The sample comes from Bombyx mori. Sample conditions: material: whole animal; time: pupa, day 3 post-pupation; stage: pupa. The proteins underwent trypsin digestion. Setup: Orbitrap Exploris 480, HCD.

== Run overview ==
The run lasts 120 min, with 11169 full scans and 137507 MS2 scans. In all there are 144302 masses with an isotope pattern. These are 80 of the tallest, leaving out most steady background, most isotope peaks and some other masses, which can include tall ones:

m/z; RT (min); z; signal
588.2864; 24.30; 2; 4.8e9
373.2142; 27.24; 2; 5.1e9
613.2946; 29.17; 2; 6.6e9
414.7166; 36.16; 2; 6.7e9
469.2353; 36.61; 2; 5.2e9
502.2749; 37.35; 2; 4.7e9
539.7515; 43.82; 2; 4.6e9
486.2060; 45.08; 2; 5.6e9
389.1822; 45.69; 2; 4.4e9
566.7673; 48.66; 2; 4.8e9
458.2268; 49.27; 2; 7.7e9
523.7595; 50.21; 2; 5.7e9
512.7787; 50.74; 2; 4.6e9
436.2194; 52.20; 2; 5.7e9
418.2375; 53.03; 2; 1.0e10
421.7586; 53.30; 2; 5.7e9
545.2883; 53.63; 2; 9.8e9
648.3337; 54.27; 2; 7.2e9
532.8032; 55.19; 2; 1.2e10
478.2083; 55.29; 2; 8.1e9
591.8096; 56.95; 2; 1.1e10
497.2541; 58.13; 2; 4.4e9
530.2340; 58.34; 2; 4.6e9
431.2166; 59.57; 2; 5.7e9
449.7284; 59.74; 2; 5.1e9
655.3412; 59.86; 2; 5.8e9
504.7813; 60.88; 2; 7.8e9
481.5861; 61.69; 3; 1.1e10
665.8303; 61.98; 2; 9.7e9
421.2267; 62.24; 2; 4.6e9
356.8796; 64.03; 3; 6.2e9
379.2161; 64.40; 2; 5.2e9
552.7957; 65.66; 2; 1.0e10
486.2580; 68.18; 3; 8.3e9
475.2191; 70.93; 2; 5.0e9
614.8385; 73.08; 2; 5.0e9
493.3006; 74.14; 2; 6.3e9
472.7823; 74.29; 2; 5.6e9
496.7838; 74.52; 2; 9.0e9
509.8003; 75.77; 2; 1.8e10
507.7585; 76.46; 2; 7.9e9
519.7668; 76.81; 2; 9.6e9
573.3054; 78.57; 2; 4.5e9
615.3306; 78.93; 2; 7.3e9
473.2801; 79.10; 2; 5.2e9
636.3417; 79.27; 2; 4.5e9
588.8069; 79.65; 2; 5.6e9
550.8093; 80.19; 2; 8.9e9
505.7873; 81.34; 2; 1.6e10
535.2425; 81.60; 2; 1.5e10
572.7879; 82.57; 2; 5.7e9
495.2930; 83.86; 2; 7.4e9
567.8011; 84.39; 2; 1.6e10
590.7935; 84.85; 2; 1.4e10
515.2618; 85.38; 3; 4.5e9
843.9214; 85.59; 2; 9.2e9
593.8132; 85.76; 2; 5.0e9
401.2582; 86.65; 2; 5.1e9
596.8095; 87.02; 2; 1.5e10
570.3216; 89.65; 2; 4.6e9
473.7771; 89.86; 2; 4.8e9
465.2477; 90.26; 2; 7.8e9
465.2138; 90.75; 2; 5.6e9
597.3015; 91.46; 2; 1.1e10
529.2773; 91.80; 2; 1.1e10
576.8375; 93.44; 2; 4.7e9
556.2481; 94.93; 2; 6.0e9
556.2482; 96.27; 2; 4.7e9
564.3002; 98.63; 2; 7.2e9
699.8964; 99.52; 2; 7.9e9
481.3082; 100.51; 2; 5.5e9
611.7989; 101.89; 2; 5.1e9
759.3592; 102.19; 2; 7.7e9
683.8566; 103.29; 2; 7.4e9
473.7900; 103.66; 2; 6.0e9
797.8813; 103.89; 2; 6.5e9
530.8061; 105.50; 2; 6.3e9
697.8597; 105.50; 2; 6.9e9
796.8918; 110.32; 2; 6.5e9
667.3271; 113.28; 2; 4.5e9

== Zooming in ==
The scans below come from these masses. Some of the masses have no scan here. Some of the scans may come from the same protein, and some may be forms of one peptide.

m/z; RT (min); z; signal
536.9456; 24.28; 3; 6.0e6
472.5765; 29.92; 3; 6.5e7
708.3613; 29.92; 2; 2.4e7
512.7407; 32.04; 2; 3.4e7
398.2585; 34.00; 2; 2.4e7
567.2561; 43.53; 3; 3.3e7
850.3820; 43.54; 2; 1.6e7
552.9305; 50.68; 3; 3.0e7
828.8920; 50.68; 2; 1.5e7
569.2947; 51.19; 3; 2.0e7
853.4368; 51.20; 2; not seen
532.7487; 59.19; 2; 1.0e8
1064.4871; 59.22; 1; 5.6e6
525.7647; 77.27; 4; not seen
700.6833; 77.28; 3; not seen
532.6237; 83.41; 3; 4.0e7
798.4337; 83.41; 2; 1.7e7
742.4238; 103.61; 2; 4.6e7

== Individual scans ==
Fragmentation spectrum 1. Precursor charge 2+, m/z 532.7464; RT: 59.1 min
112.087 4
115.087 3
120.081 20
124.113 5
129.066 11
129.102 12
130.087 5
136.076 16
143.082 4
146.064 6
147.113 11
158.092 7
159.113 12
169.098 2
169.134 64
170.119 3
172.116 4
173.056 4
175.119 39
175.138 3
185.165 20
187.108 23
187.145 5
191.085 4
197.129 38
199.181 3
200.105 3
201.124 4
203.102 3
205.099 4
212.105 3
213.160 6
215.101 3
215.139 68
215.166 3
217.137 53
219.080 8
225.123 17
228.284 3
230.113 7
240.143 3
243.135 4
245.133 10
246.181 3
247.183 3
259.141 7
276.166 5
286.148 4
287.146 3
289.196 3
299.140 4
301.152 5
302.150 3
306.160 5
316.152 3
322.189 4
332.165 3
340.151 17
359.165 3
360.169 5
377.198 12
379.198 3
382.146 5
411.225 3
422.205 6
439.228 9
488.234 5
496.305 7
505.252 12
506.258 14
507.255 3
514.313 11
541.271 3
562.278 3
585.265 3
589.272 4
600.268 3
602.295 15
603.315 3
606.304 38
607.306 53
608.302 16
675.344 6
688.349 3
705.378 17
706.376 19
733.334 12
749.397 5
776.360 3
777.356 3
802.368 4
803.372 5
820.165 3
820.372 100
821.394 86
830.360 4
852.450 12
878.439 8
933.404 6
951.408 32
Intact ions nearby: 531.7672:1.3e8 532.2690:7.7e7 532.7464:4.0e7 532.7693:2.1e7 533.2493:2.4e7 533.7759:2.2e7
Possible sequences:
1) IMSMYYTR [90%]
What each peak is: Imm-R-NH3 (112.087); Imm-Y (136.076); y1-NH3 (158.092); y1 (175.119); a2 (217.137); b2 (245.133); y2-NH3 (259.141); y2 (276.166); b3 (332.165); internal-SMY (382.146); y3-NH3 (422.205); y3 (439.228); y4-NH3 (585.265); y4 (602.295); y5 (733.334); y6 (820.372); y7-H2O (933.404); y7 (951.408)

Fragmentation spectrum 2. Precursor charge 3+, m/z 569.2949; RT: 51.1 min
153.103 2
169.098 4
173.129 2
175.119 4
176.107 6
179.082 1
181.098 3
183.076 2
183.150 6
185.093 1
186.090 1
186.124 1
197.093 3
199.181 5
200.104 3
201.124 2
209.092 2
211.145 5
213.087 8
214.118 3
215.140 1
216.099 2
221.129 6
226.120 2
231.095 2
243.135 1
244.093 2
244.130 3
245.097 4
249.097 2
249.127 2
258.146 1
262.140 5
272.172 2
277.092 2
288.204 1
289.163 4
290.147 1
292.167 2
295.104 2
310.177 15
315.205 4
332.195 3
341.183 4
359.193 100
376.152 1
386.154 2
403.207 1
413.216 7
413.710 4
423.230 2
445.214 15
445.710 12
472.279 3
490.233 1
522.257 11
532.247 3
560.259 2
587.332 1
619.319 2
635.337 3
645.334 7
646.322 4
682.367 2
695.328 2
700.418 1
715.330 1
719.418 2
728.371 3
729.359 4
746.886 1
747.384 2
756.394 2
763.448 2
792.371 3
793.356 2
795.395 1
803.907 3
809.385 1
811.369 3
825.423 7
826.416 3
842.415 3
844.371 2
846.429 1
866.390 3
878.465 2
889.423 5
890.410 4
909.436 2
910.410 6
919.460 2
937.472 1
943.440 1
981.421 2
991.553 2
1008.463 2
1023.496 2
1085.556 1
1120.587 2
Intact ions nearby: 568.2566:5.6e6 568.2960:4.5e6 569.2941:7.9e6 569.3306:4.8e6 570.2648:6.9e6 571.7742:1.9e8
Possible sequences:
1) VNEDKELDKLPDYK [90%]
What each peak is: a2 (186.124); b2-NH3 (197.093); b2 (214.118); y2-H2O (292.167); y2 (310.177); y4 (522.257); y5 (635.337); y11^2 (682.367); b6 (715.330); y12^2 (746.886); y12^2 iso1 (747.384); y6 (763.448); y13-NH3^2 (795.395); y13^2 (803.907); y7 (878.465); b8 (943.440); y8 (991.553); y9 (1120.587)

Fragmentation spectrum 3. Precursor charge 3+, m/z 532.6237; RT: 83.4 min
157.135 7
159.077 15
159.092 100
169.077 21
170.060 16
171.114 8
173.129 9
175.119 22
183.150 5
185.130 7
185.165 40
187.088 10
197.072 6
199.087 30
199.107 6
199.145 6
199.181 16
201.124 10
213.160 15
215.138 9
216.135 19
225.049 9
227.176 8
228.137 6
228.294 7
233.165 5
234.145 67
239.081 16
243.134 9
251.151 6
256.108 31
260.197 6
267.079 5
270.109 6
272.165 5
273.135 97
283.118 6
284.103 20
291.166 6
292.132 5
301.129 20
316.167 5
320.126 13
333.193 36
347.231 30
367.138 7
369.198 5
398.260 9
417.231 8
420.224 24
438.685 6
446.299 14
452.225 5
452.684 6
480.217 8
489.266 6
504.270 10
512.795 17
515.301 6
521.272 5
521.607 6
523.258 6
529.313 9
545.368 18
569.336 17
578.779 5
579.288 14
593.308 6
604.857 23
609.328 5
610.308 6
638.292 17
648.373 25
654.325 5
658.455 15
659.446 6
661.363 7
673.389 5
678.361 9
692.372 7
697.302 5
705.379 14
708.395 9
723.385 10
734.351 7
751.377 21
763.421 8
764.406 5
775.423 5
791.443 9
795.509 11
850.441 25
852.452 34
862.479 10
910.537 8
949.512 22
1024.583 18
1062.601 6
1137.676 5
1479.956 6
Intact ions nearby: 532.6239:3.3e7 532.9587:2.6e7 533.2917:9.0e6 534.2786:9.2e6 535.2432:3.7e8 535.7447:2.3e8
Possible sequences:
1) NWSALNDHIVVLSK [99%]
What each peak is: internal-AL-CO (157.135); internal-SA (159.077); Imm-W (159.092); internal-LS-CO (173.129); internal-AL (185.130); internal-IV-CO (185.165); internal-VV (199.145); internal-LS (201.124); internal-IV (213.160); y4-NH3^2 (215.138); y2-H2O (216.135); internal-LN (228.137); y2 (234.145); internal-HI (251.151); a2 (273.135); b2-H2O (283.118); b2-NH3 (284.103); b2 (301.129); y3 (347.231); internal-NDH (367.138); y7^2 (398.260); y4 (446.299); y9^2 (512.795); y5 (545.368); y10^2 (569.336); y11^2 (604.857); y12^2 (648.373); y6 (658.455); y7 (795.509); y8 (910.537); y9 (1024.583); y10 (1137.676)

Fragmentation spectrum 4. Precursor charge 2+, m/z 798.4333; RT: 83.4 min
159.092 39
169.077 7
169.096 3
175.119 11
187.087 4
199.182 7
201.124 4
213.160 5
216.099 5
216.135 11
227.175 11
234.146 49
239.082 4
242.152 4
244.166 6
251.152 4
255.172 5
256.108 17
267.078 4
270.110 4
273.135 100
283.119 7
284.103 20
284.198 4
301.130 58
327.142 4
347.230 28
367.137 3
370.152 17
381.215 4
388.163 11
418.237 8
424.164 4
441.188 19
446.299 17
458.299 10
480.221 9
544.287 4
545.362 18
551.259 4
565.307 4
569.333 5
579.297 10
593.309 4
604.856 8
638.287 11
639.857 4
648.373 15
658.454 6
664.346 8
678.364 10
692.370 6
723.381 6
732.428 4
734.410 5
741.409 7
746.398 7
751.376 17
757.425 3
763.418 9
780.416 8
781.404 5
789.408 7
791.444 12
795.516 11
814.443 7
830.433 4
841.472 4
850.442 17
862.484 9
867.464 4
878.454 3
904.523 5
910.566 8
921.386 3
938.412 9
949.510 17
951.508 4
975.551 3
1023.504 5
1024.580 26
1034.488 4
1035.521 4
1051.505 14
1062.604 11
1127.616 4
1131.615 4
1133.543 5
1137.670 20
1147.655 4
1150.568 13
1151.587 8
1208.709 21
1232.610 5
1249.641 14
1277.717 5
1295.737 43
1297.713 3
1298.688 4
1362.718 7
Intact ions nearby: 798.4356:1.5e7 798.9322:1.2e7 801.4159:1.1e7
Same neutral mass as scan 3, in a different charge state and at about the same time. The peaks in common include scan 3's y5, y6, y7, y9, y10, y10^2, y11^2 and y12^2.
Possible sequences:
1) NWSALNDHIVVLSK [99%]
What each peak is: Imm-W (159.092); internal-LS (201.124); internal-IV (213.160); y2-H2O (216.135); y2 (234.146); internal-HI (251.152); a2 (273.135); b2-H2O (283.119); b2-NH3 (284.103); b2 (301.130); y3 (347.230); internal-NDH (367.137); b3-H2O (370.152); b3 (388.163); b4-H2O (441.188); y4 (446.299); internal-LNDH (480.221); y5 (545.362); y10^2 (569.333); y11^2 (604.856); y12-NH3^2 (639.857); y12^2 (648.373); y6 (658.454); y13^2 (741.409); y7 (795.516); b8-NH3 (921.386); b8 (938.412); a9 (1023.504); y9 (1024.580); b9-NH3 (1034.488); b9 (1051.505); b10-NH3 (1133.543); y10 (1137.670); b10 (1150.568); y11 (1208.709); b11-NH3 (1232.610); b11 (1249.641); y12-H2O (1277.717); y12 (1295.737); b12 (1362.718)

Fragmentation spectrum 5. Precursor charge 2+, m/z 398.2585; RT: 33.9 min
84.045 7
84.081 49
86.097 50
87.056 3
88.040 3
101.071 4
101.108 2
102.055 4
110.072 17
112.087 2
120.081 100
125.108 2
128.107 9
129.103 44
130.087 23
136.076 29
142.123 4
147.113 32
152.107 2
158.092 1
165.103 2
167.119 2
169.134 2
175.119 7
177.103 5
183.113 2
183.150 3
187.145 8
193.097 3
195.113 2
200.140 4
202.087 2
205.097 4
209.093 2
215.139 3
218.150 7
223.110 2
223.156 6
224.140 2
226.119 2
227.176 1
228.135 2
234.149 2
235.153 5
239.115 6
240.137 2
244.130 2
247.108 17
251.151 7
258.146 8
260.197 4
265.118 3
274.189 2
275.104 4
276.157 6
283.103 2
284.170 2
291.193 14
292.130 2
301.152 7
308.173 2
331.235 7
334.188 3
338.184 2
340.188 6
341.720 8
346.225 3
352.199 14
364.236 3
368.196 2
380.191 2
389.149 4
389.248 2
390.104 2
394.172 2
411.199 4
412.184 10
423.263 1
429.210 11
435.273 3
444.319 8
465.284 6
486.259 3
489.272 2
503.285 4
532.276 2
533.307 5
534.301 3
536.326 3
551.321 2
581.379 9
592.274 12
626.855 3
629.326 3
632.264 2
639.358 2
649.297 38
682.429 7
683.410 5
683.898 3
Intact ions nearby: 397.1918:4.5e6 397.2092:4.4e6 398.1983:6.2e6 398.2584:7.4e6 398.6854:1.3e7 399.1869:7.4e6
Possible sequences:
1) LTHILAK [90%]
What each peak is: Imm-K-NH3 (84.081); Imm-L/I (86.097); Imm-K (101.108); Imm-H (110.072); y1-H2O (129.103); y1-NH3 (130.087); y1 (147.113); a2 (187.145); y2-H2O (200.140); b2 (215.139); y2 (218.150); b4-H2O^2 (224.140); y5^2 (291.193); y3 (331.235); b3-H2O (334.188); y6^2 (341.720); b3 (352.199); internal-HIL (364.236); internal-HILA (435.273); y4 (444.319); b4 (465.284); y5 (581.379); y6 (682.429)

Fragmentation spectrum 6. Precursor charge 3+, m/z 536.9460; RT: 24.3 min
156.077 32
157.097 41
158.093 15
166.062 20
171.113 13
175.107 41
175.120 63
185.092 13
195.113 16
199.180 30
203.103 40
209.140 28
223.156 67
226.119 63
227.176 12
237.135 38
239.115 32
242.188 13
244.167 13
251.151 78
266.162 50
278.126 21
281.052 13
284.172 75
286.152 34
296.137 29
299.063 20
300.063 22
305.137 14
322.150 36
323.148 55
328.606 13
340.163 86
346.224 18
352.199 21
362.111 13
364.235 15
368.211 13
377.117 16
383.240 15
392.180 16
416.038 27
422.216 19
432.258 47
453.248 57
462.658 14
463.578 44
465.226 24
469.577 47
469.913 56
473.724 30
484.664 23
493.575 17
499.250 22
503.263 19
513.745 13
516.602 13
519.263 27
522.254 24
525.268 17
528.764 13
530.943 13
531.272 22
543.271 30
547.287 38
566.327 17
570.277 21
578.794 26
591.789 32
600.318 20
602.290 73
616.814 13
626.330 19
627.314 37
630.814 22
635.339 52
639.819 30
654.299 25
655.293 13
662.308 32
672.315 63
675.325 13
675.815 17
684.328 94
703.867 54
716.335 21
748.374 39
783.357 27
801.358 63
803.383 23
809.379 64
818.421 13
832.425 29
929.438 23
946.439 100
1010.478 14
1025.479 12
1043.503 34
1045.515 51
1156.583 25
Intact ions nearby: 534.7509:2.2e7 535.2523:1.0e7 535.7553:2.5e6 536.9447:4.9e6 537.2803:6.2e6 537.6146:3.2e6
Possible sequences:
1) TTHLINKEEC(cam)VHK [99%]
What each peak is: a2 (175.107); b2-H2O (185.092); b2 (203.103); y2-H2O (266.162); y2 (284.172); b3-H2O (322.150); b3 (340.163); internal-THL (352.199); internal-HLI (364.235); y3 (383.240); y6-H2O^2 (392.180); b4 (453.248); y7^2 (465.226); y11^3 (469.577); y11^3 iso1 (469.913); y12^3 (503.263); y8-NH3^2 (513.745); y8^2 (522.254); b9-NH3^2 (525.268); precursor-H2O^3 (530.943); precursor-NH3^3 (531.272); y4 (543.271); b5 (566.327); y9-NH3^2 (570.277); y9^2 (578.794); y10-H2O^2 (626.330); y10^2 (635.339); y5-H2O (654.299); y5-NH3 (655.293); y5 (672.315); y11^2 (703.867); y6-H2O (783.357); y6 (801.358); y8-H2O (1025.479); y8 (1043.503); y9 (1156.583)

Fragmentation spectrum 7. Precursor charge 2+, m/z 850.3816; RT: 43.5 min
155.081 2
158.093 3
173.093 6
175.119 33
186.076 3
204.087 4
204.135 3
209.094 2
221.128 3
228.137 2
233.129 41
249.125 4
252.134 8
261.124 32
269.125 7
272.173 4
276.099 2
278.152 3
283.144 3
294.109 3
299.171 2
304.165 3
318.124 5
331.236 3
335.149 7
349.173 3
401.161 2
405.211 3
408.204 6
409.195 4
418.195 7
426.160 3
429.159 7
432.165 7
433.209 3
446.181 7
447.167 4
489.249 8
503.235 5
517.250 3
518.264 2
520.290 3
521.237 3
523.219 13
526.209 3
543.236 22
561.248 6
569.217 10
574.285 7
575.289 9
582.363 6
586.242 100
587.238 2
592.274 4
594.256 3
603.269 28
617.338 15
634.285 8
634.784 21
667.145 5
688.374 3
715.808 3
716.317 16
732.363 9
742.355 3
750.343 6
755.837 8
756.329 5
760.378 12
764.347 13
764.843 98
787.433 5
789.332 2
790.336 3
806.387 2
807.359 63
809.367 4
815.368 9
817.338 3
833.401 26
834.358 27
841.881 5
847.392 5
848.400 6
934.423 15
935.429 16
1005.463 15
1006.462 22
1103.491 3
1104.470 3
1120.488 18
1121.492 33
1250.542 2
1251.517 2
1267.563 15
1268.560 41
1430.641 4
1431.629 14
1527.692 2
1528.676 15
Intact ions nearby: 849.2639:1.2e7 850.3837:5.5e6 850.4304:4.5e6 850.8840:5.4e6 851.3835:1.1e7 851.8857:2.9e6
Possible sequences:
1) ATPYFDASDDKGQER [99%]
What each peak is: b2-H2O (155.081); y1-NH3 (158.093); b2 (173.093); y1 (175.119); b3-H2O (252.134); y2 (304.165); b4 (433.209); y4 (489.249); y9^2 (503.235); internal-PYFD (523.219); internal-PYFDA (594.256); y5 (617.338); y11^2 (634.285); b12^2 (634.784); y12^2 (715.808); y6 (732.363); y13-NH3^2 (755.837); y13^2 (764.347); precursor-NH3^2 (841.881); y7 (847.392); y8 (934.423); y8 iso1 (935.429); y9 (1005.463); y10 (1120.488); b12-H2O (1250.542); b12-NH3 (1251.517); y11 (1267.563); b12 (1268.560); y12 (1430.641); y13 (1527.692)

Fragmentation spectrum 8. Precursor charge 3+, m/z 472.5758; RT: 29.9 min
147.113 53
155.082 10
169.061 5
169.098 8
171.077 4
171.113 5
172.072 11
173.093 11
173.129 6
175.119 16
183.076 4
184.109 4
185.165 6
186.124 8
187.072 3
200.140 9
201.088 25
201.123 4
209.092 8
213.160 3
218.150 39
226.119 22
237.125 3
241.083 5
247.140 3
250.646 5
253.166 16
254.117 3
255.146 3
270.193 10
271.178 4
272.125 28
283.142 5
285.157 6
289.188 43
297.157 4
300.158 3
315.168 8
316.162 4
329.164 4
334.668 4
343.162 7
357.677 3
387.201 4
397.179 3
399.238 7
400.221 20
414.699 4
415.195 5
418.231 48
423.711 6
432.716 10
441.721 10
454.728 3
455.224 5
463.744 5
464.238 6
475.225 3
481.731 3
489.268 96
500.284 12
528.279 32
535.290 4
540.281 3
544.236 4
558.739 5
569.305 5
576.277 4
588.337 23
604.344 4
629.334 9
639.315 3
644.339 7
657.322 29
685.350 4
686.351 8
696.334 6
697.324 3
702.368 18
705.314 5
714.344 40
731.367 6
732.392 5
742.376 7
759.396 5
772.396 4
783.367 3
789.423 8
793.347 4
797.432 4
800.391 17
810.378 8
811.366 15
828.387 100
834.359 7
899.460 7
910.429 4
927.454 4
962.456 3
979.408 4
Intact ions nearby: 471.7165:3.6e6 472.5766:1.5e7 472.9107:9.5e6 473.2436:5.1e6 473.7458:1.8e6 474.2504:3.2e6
Possible sequences:
1) IREEEGNVAEAAK [99%]
What each peak is: y1 (147.113); internal-EG-H2O (169.061); internal-VA (171.113); internal-GN (172.072); internal-AE-CO (173.093); internal-AE-H2O (183.076); internal-EG (187.072); y2-H2O (200.140); internal-AE (201.088); y2-NH3 (201.123); y2 (218.150); b2-NH3 (253.166); b2 (270.193); y3-H2O (271.178); internal-AEA (272.125); internal-NVA (285.157); y3 (289.188); internal-VAE (300.158); b5^2 (329.164); internal-AEAA (343.162); b6^2 (357.677); b3 (399.238); y4-H2O (400.221); b7^2 (414.699); internal-REE (415.195); y4 (418.231); b8-H2O^2 (455.224); y5 (489.268); a4 (500.284); b4 (528.279); internal-REEE (544.236); y6 (588.337); b5-H2O (639.315); b5 (657.322); y7-NH3 (685.350); a6 (686.351); b6-H2O (696.334); b6-NH3 (697.324); b6 (714.344); y8-NH3 (742.376); y8 (759.396); a7 (800.391); b7-H2O (810.378); b7-NH3 (811.366); b7 (828.387); a8 (899.460); b8-NH3 (910.429); b8 (927.454)

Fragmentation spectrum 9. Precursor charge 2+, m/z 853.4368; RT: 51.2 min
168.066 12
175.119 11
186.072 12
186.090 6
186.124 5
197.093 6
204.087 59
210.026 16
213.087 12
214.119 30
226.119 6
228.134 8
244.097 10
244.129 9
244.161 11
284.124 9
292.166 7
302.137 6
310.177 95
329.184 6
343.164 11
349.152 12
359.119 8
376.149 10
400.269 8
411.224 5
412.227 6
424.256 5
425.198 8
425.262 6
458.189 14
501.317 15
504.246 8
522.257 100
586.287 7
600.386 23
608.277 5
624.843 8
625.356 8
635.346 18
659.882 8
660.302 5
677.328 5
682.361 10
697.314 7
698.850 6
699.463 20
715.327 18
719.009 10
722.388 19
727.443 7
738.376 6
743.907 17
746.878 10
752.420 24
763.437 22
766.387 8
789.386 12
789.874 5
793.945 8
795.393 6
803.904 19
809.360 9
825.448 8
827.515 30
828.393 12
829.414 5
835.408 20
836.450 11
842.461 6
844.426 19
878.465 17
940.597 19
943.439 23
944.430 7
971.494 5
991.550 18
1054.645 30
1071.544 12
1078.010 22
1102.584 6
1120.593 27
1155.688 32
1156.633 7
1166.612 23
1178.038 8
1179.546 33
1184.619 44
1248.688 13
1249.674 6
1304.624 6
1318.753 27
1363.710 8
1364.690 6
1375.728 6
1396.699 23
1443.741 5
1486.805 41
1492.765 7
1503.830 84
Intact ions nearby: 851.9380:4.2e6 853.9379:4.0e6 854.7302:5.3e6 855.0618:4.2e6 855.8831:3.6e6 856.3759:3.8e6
Same neutral mass as scan 2, at another charge and at about the same time. Shared peaks include that scan's y5, y6, y7, y8, y9, y11^2, y12^2 and y13^2.
Possible sequences:
1) VNEDKELDKLPDYK [99%]
What each peak is: a2 (186.124); b2-NH3 (197.093); internal-PD (213.087); b2 (214.119); internal-DK (244.129); y2-H2O (292.166); y2 (310.177); b3 (343.164); internal-NED (359.119); internal-PDY (376.149); b4 (458.189); y4-H2O (504.246); y4 (522.257); b5 (586.287); y10^2 (624.843); y5 (635.346); y11^2 (682.361); b6-H2O (697.314); b12^2 (698.850); b6 (715.327); y12-NH3^2 (738.376); y12^2 (746.878); y6 (763.437); y13-NH3^2 (795.393); y13^2 (803.904); precursor-H2O^2 (844.426); y7 (878.465); b8 (943.439); y8 (991.550); b9 (1071.544); y9-H2O (1102.584); y9 (1120.593); b10-H2O (1166.612); b10 (1184.619); y10 (1248.688); y11 (1363.710); b12 (1396.699); y12 (1492.765)

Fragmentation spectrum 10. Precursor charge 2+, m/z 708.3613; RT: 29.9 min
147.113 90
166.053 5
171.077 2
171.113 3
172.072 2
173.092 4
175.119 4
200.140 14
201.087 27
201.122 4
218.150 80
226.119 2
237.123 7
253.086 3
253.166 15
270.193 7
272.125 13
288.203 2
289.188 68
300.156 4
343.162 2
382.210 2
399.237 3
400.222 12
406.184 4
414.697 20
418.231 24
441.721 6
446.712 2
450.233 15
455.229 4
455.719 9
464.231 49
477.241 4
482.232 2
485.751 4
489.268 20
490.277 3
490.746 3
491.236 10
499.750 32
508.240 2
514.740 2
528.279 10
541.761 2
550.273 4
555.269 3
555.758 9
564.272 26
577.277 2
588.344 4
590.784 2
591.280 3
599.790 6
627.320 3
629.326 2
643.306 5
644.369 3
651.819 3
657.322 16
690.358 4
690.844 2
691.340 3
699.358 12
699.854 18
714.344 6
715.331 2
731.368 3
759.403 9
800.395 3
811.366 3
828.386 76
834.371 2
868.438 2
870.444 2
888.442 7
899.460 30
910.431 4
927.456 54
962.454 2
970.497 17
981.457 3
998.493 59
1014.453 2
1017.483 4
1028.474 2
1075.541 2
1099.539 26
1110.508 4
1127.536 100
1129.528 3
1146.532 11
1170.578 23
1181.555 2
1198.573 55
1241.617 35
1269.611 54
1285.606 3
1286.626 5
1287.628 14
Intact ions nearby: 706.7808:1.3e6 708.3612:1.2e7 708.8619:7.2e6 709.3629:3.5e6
Same neutral mass as scan 8, in a different charge state and at about the same time. Recurring here: that scan's b7^2, b8, y1, y2, y3, y4, y5 and y8.
Possible sequences:
1) IREEEGNVAEAAK [99%]
What each peak is: y1 (147.113); internal-VA (171.113); internal-GN (172.072); internal-AE-CO (173.092); y2-H2O (200.140); internal-AE (201.087); y2-NH3 (201.122); y2 (218.150); b2-NH3 (253.166); b2 (270.193); internal-AEA (272.125); y3 (289.188); internal-VAE (300.156); internal-AEAA (343.162); b3-NH3 (382.210); b3 (399.237); y4-H2O (400.222); b7-NH3^2 (406.184); b7^2 (414.697); y4 (418.231); b8-H2O^2 (455.229); b8-NH3^2 (455.719); b8^2 (464.231); y5 (489.268); b9-H2O^2 (490.746); b9-NH3^2 (491.236); b9^2 (499.750); b4 (528.279); b10-H2O^2 (555.269); b10-NH3^2 (555.758); b10^2 (564.272); b11-H2O^2 (590.784); b11-NH3^2 (591.280); b11^2 (599.790); a5 (629.326); y12-NH3^2 (643.306); y12^2 (651.819); b5 (657.322); precursor-H2O^2 (699.358); precursor-NH3^2 (699.854); b6 (714.344); y8 (759.403); a7 (800.395); b7-NH3 (811.366); b7 (828.386); y9 (888.442); a8 (899.460); b8-NH3 (910.431); b8 (927.456); a9 (970.497); b9 (998.493); y10 (1017.483); a10 (1099.539); b10-NH3 (1110.508); b10 (1127.536); y11 (1146.532); a11 (1170.578); b11-NH3 (1181.555); b11 (1198.573); a12 (1241.617); b12 (1269.611); y12-NH3 (1285.606)

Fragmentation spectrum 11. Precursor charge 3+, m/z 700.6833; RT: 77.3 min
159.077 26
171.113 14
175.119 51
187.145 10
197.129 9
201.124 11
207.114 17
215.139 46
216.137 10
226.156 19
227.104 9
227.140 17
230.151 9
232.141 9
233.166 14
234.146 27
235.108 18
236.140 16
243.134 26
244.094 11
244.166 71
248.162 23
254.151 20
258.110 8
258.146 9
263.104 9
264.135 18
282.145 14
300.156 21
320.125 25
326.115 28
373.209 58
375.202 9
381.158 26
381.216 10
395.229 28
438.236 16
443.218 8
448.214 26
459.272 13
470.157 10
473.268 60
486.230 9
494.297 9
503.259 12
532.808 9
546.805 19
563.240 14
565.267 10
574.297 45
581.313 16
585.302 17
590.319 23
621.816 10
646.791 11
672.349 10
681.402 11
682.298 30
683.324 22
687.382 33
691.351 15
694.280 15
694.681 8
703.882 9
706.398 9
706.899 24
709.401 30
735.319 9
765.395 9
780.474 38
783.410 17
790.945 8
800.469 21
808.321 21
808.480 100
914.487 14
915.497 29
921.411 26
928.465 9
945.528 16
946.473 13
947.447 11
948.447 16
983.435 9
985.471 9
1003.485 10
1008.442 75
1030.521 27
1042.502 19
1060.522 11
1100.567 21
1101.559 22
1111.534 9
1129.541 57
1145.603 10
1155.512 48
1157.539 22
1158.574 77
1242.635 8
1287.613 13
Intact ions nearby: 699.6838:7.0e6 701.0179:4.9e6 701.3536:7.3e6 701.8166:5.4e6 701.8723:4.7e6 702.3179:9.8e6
Possible sequences:
1) IDRPAGVVHFSLNMDASDR [99%]
What each peak is: y1 (175.119); a2 (201.124); y4 (448.214); b9^2 (473.268); b10^2 (546.805); y5 (563.240); b11-H2O^2 (581.313); b11^2 (590.319); y11^2 (646.791); a7 (681.402); y6 (694.280); precursor-H2O^3 (694.681); b13^2 (703.882); b7 (709.401); y7 (808.321); y8 (921.411); b9 (945.528); y18-NH3^2 (985.471); y9 (1008.442); y10 (1155.512)
Further peaks fit a co-eluting peptide: LEGADDLIAQAER, 2+, precursor 700.86. Ions: b2 (243.134); b3 (300.156); y3 (375.202); y4 (503.259); y5 (574.297); y6 (687.382); y7 (800.469); y9 (1030.521); y10 (1101.559); y11 (1158.574); y12 (1287.613)

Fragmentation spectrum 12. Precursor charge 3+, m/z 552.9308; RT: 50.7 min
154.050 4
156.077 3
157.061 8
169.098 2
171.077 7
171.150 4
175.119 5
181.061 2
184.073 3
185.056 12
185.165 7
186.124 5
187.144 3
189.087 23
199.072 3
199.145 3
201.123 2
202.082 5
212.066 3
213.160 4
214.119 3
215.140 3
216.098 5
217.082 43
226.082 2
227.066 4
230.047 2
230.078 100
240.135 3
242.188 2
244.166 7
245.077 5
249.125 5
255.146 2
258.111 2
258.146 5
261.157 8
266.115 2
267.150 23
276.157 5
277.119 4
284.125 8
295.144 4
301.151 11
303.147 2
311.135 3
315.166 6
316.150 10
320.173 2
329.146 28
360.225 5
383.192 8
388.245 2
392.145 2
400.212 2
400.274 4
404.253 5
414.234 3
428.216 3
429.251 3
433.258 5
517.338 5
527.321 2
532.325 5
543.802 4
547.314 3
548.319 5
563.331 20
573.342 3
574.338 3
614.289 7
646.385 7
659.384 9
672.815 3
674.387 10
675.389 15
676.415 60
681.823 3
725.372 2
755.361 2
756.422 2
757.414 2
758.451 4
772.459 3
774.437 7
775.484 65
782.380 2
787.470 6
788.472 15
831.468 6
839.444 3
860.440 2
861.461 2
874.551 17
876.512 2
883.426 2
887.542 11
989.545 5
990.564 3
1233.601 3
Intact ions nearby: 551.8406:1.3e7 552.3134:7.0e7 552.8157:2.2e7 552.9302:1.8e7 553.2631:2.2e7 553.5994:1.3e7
Possible sequences:
1) FFEDENTQELKEK [90%]
What each peak is: y2-H2O (258.146); a2 (267.150); y2 (276.157); b2 (295.144); y3 (404.253); y4 (517.338); y5 (646.385); y11-H2O^2 (672.815); y11^2 (681.823); y12^2 (755.361); y6-H2O (756.422); y6-NH3 (757.414); y6 (774.437); y8 (989.545); y10 (1233.601)
Further peaks fit a co-eluting peptide: SEVITNVVNK, 2+, precursor 551.81. Ions: b2 (217.082); y2 (261.157); b3 (316.150); y3 (360.225); y5 (573.342); y6 (674.387); y7 (787.470)

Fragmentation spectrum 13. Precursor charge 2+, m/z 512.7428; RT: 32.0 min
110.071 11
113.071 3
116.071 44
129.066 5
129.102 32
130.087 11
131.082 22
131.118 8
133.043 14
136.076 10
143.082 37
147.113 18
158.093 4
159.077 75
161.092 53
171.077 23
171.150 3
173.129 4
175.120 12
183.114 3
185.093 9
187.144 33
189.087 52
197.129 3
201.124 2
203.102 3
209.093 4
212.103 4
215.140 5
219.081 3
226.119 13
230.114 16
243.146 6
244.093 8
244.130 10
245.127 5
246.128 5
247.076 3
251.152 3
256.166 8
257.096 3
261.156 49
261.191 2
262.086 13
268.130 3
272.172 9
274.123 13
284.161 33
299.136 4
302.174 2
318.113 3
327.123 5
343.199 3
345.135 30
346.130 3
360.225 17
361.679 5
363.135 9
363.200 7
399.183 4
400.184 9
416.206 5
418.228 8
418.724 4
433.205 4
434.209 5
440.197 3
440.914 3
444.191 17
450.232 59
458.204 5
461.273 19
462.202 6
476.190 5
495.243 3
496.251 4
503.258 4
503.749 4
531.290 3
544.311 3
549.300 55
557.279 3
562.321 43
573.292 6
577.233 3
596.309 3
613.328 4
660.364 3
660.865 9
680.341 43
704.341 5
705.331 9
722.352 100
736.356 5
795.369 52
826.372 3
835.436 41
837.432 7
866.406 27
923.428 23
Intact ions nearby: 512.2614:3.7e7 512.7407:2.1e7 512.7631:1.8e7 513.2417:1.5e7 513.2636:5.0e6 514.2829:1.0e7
Possible sequences:
1) TGADMVSTSR [99%]
What each peak is: a2 (131.082); y1-NH3 (158.093); b2 (159.077); y1 (175.120); b3-H2O (212.103); b3 (230.114); internal-GAD (244.093); y2-NH3 (245.127); internal-ADM (318.113); y3 (363.200); y4-NH3 (433.205); y4 (450.232); y5-H2O (531.290); y5 (549.300); y6 (680.341); y7 (795.369); y8 (866.406); y9 (923.428)

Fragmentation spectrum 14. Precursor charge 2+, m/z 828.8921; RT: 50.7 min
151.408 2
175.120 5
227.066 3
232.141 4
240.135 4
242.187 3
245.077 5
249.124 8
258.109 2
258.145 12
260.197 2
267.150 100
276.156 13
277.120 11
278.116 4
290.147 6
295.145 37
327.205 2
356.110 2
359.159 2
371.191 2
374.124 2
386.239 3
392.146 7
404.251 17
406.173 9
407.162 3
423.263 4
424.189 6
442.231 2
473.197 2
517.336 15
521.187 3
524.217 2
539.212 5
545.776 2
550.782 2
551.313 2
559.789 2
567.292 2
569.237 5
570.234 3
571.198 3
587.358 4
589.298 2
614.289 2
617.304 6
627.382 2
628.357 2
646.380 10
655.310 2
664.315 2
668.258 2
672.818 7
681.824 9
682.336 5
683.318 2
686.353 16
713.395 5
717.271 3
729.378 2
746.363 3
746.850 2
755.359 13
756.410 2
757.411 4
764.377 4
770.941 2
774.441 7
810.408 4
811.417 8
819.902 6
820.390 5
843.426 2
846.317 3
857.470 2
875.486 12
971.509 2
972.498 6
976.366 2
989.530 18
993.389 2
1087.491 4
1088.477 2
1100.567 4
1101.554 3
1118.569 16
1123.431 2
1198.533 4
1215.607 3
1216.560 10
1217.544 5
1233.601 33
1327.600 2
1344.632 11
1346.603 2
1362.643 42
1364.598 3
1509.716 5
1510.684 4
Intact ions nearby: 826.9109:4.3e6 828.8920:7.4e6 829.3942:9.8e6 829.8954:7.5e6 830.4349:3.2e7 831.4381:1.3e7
Same neutral mass as scan 12, at another charge and at about the same time. Shared peaks include that scan's y3, y4, y5, y6, y8, y10, y11^2 and y12^2.
Possible sequences:
1) FFEDENTQELKEK [99%]
What each peak is: internal-ED-H2O (227.066); internal-LK (242.187); internal-ED (245.077); internal-FE-CO (249.124); internal-QE (258.109); y2-H2O (258.145); a2 (267.150); y2 (276.156); internal-FE (277.120); b2 (295.145); internal-TQE (359.159); internal-QEL (371.191); y3-H2O (386.239); internal-FED (392.146); y3 (404.251); b3-H2O (406.173); b3 (424.189); y4 (517.336); internal-FEDE (521.187); b4 (539.212); y9-H2O^2 (550.782); y9^2 (559.789); y10^2 (617.304); y5 (646.380); b5 (668.258); y11-H2O^2 (672.818); y11^2 (681.824); y12-H2O^2 (746.363); y12-NH3^2 (746.850); y12^2 (755.359); y6-NH3 (757.411); y6 (774.441); precursor-NH3^2 (820.390); y7-H2O (857.470); y7 (875.486); y8-H2O (971.509); y8-NH3 (972.498); y8 (989.530); b8-H2O (993.389); y9-H2O (1100.567); y9-NH3 (1101.554); y9 (1118.569); b9-NH3 (1123.431); y10 (1233.601); y11-H2O (1344.632); y11 (1362.643); b11-NH3 (1364.598); y12 (1509.716); b12 (1510.684)

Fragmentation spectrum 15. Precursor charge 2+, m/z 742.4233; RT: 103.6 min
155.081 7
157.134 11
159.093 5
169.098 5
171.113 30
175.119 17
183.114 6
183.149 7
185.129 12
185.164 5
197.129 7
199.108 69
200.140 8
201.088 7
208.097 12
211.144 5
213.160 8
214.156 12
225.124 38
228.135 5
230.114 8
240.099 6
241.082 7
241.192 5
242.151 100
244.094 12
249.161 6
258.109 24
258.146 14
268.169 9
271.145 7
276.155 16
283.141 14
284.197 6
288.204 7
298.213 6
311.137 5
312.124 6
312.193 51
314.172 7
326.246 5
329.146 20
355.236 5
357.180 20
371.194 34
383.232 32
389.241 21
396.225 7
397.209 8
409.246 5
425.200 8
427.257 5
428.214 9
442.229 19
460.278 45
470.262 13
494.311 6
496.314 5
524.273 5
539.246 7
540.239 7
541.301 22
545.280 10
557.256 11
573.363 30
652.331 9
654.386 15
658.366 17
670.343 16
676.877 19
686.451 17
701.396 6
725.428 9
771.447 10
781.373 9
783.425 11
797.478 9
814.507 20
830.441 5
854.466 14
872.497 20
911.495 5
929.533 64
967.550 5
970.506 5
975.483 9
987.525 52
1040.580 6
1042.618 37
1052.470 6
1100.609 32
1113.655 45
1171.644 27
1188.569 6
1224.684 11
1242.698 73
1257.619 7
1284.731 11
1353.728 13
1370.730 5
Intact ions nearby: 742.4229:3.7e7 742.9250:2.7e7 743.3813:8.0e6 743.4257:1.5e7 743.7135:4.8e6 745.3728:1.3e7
Possible sequences:
1) IQEAIDQLLALEK [99%]
What each peak is: internal-AI-CO (157.134); internal-AI (185.129); internal-EA (201.088); a2 (214.156); b2-NH3 (225.124); internal-QE-CO (230.114); internal-QE-H2O (240.099); b2 (242.151); internal-DQ (244.094); internal-QE (258.109); y2-H2O (258.146); y2 (276.155); internal-LLA (298.213); internal-QEA-H2O (311.137); internal-EAI (314.172); internal-QEA (329.146); internal-QLL (355.236); internal-IDQ (357.180); b3 (371.194); y3 (389.241); b4-NH3 (425.200); internal-LALE (427.257); internal-AIDQ (428.214); b4 (442.229); y4 (460.278); internal-IDQL (470.262); y5 (573.363); b6-H2O (652.331); b6 (670.343); y12-H2O^2 (676.877); y6 (686.451); b7-NH3 (781.373); y7-NH3 (797.478); y7 (814.507); b8 (911.495); y8 (929.533); y9 (1042.618); y10 (1113.655); y11-H2O (1224.684); y11 (1242.698); y12-NH3 (1353.728)

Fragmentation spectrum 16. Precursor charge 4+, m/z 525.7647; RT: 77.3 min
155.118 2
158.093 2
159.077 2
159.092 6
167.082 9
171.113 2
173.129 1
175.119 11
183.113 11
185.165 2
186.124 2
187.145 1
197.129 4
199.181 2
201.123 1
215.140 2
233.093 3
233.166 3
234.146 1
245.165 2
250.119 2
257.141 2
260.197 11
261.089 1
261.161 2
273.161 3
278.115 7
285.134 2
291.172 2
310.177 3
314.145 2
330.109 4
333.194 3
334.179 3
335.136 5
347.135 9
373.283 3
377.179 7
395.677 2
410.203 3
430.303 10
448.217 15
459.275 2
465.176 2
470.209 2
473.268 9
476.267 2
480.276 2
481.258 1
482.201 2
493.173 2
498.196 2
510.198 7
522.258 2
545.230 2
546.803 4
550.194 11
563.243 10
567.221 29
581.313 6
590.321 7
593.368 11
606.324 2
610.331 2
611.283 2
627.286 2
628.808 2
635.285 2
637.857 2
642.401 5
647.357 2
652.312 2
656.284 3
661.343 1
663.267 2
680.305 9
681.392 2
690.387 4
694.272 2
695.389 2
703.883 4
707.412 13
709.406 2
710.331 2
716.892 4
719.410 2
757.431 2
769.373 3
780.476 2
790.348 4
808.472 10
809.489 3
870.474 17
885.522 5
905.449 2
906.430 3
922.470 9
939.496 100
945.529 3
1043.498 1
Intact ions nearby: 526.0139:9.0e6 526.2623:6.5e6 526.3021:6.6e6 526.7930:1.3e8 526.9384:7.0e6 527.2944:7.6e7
The same neutral mass as scan 11, at another charge and at about the same time. The peaks in common include that scan's b9, b9^2, b10^2, b11^2, b13^2, y1, y4 and y5.
Possible sequences:
1) IDRPAGVVHFSLNMDASDR [99%]
What each peak is: y1-NH3 (158.093); y1 (175.119); a2 (201.123); y3 (377.179); y4 (448.217); b9^2 (473.268); y5-H2O (545.230); b10^2 (546.803); y5 (563.243); b11-H2O^2 (581.313); b11^2 (590.321); b6 (610.331); b12-H2O^2 (637.857); b13^2 (703.883); b7 (709.406); a8 (780.476); b8 (808.472); b9 (945.529)

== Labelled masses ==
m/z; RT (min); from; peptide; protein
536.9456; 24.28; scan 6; TTHLINKEEC(cam)VHK; Proteasome 26S non-ATPase subunit 12 (Q2F5W8)
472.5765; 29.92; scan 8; IREEEGNVAEAAK; Proteasome 26S non-ATPase subunit 12 (Q2F5W8)
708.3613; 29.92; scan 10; IREEEGNVAEAAK; Proteasome 26S non-ATPase subunit 12 (Q2F5W8)
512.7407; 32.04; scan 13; TGADMVSTSR; Proteasome 26S non-ATPase subunit 12 (Q2F5W8)
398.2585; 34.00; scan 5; LTHILAK; Proteasome 26S non-ATPase subunit 12 (Q2F5W8)
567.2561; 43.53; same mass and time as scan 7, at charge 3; ATPYFDASDDKGQER; Proteasome 26S non-ATPase subunit 12 (Q2F5W8)
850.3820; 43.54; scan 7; ATPYFDASDDKGQER; Proteasome 26S non-ATPase subunit 12 (Q2F5W8)
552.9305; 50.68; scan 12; FFEDENTQELKEK; Proteasome 26S non-ATPase subunit 12 (Q2F5W8)
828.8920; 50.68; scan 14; FFEDENTQELKEK; Proteasome 26S non-ATPase subunit 12 (Q2F5W8)
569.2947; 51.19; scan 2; VNEDKELDKLPDYK; Proteasome 26S non-ATPase subunit 12 (Q2F5W8)
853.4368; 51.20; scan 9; VNEDKELDKLPDYK; Proteasome 26S non-ATPase subunit 12 (Q2F5W8)
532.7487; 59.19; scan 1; IMSMYYTR; Proteasome 26S non-ATPase subunit 12 (Q2F5W8)
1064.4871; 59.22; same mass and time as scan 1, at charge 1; IMSMYYTR; Proteasome 26S non-ATPase subunit 12 (Q2F5W8)
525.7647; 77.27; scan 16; IDRPAGVVHFSLNMDASDR; Proteasome 26S non-ATPase subunit 12 (Q2F5W8)
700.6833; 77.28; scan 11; IDRPAGVVHFSLNMDASDR; Proteasome 26S non-ATPase subunit 12 (Q2F5W8)
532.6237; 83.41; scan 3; NWSALNDHIVVLSK; Proteasome 26S non-ATPase subunit 12 (Q2F5W8)
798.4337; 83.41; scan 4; NWSALNDHIVVLSK; Proteasome 26S non-ATPase subunit 12 (Q2F5W8)
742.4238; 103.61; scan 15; IQEAIDQLLALEK; Proteasome 26S non-ATPase subunit 12 (Q2F5W8)

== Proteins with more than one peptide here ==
- Scans 1, 2, 3, 4, 5, 6, 7, 8, 9, 10, 11, 12, 13, 14, 15 and 16: 11 peptides of Proteasome 26S non-ATPase subunit 12 (692900, Q2F5W8). These scans cover residues 43-55, 59-68, 82-95, 148-167, 216-228, 285-298, 325-339, 354-361, 395-413 and 431-443 of its 450 residues.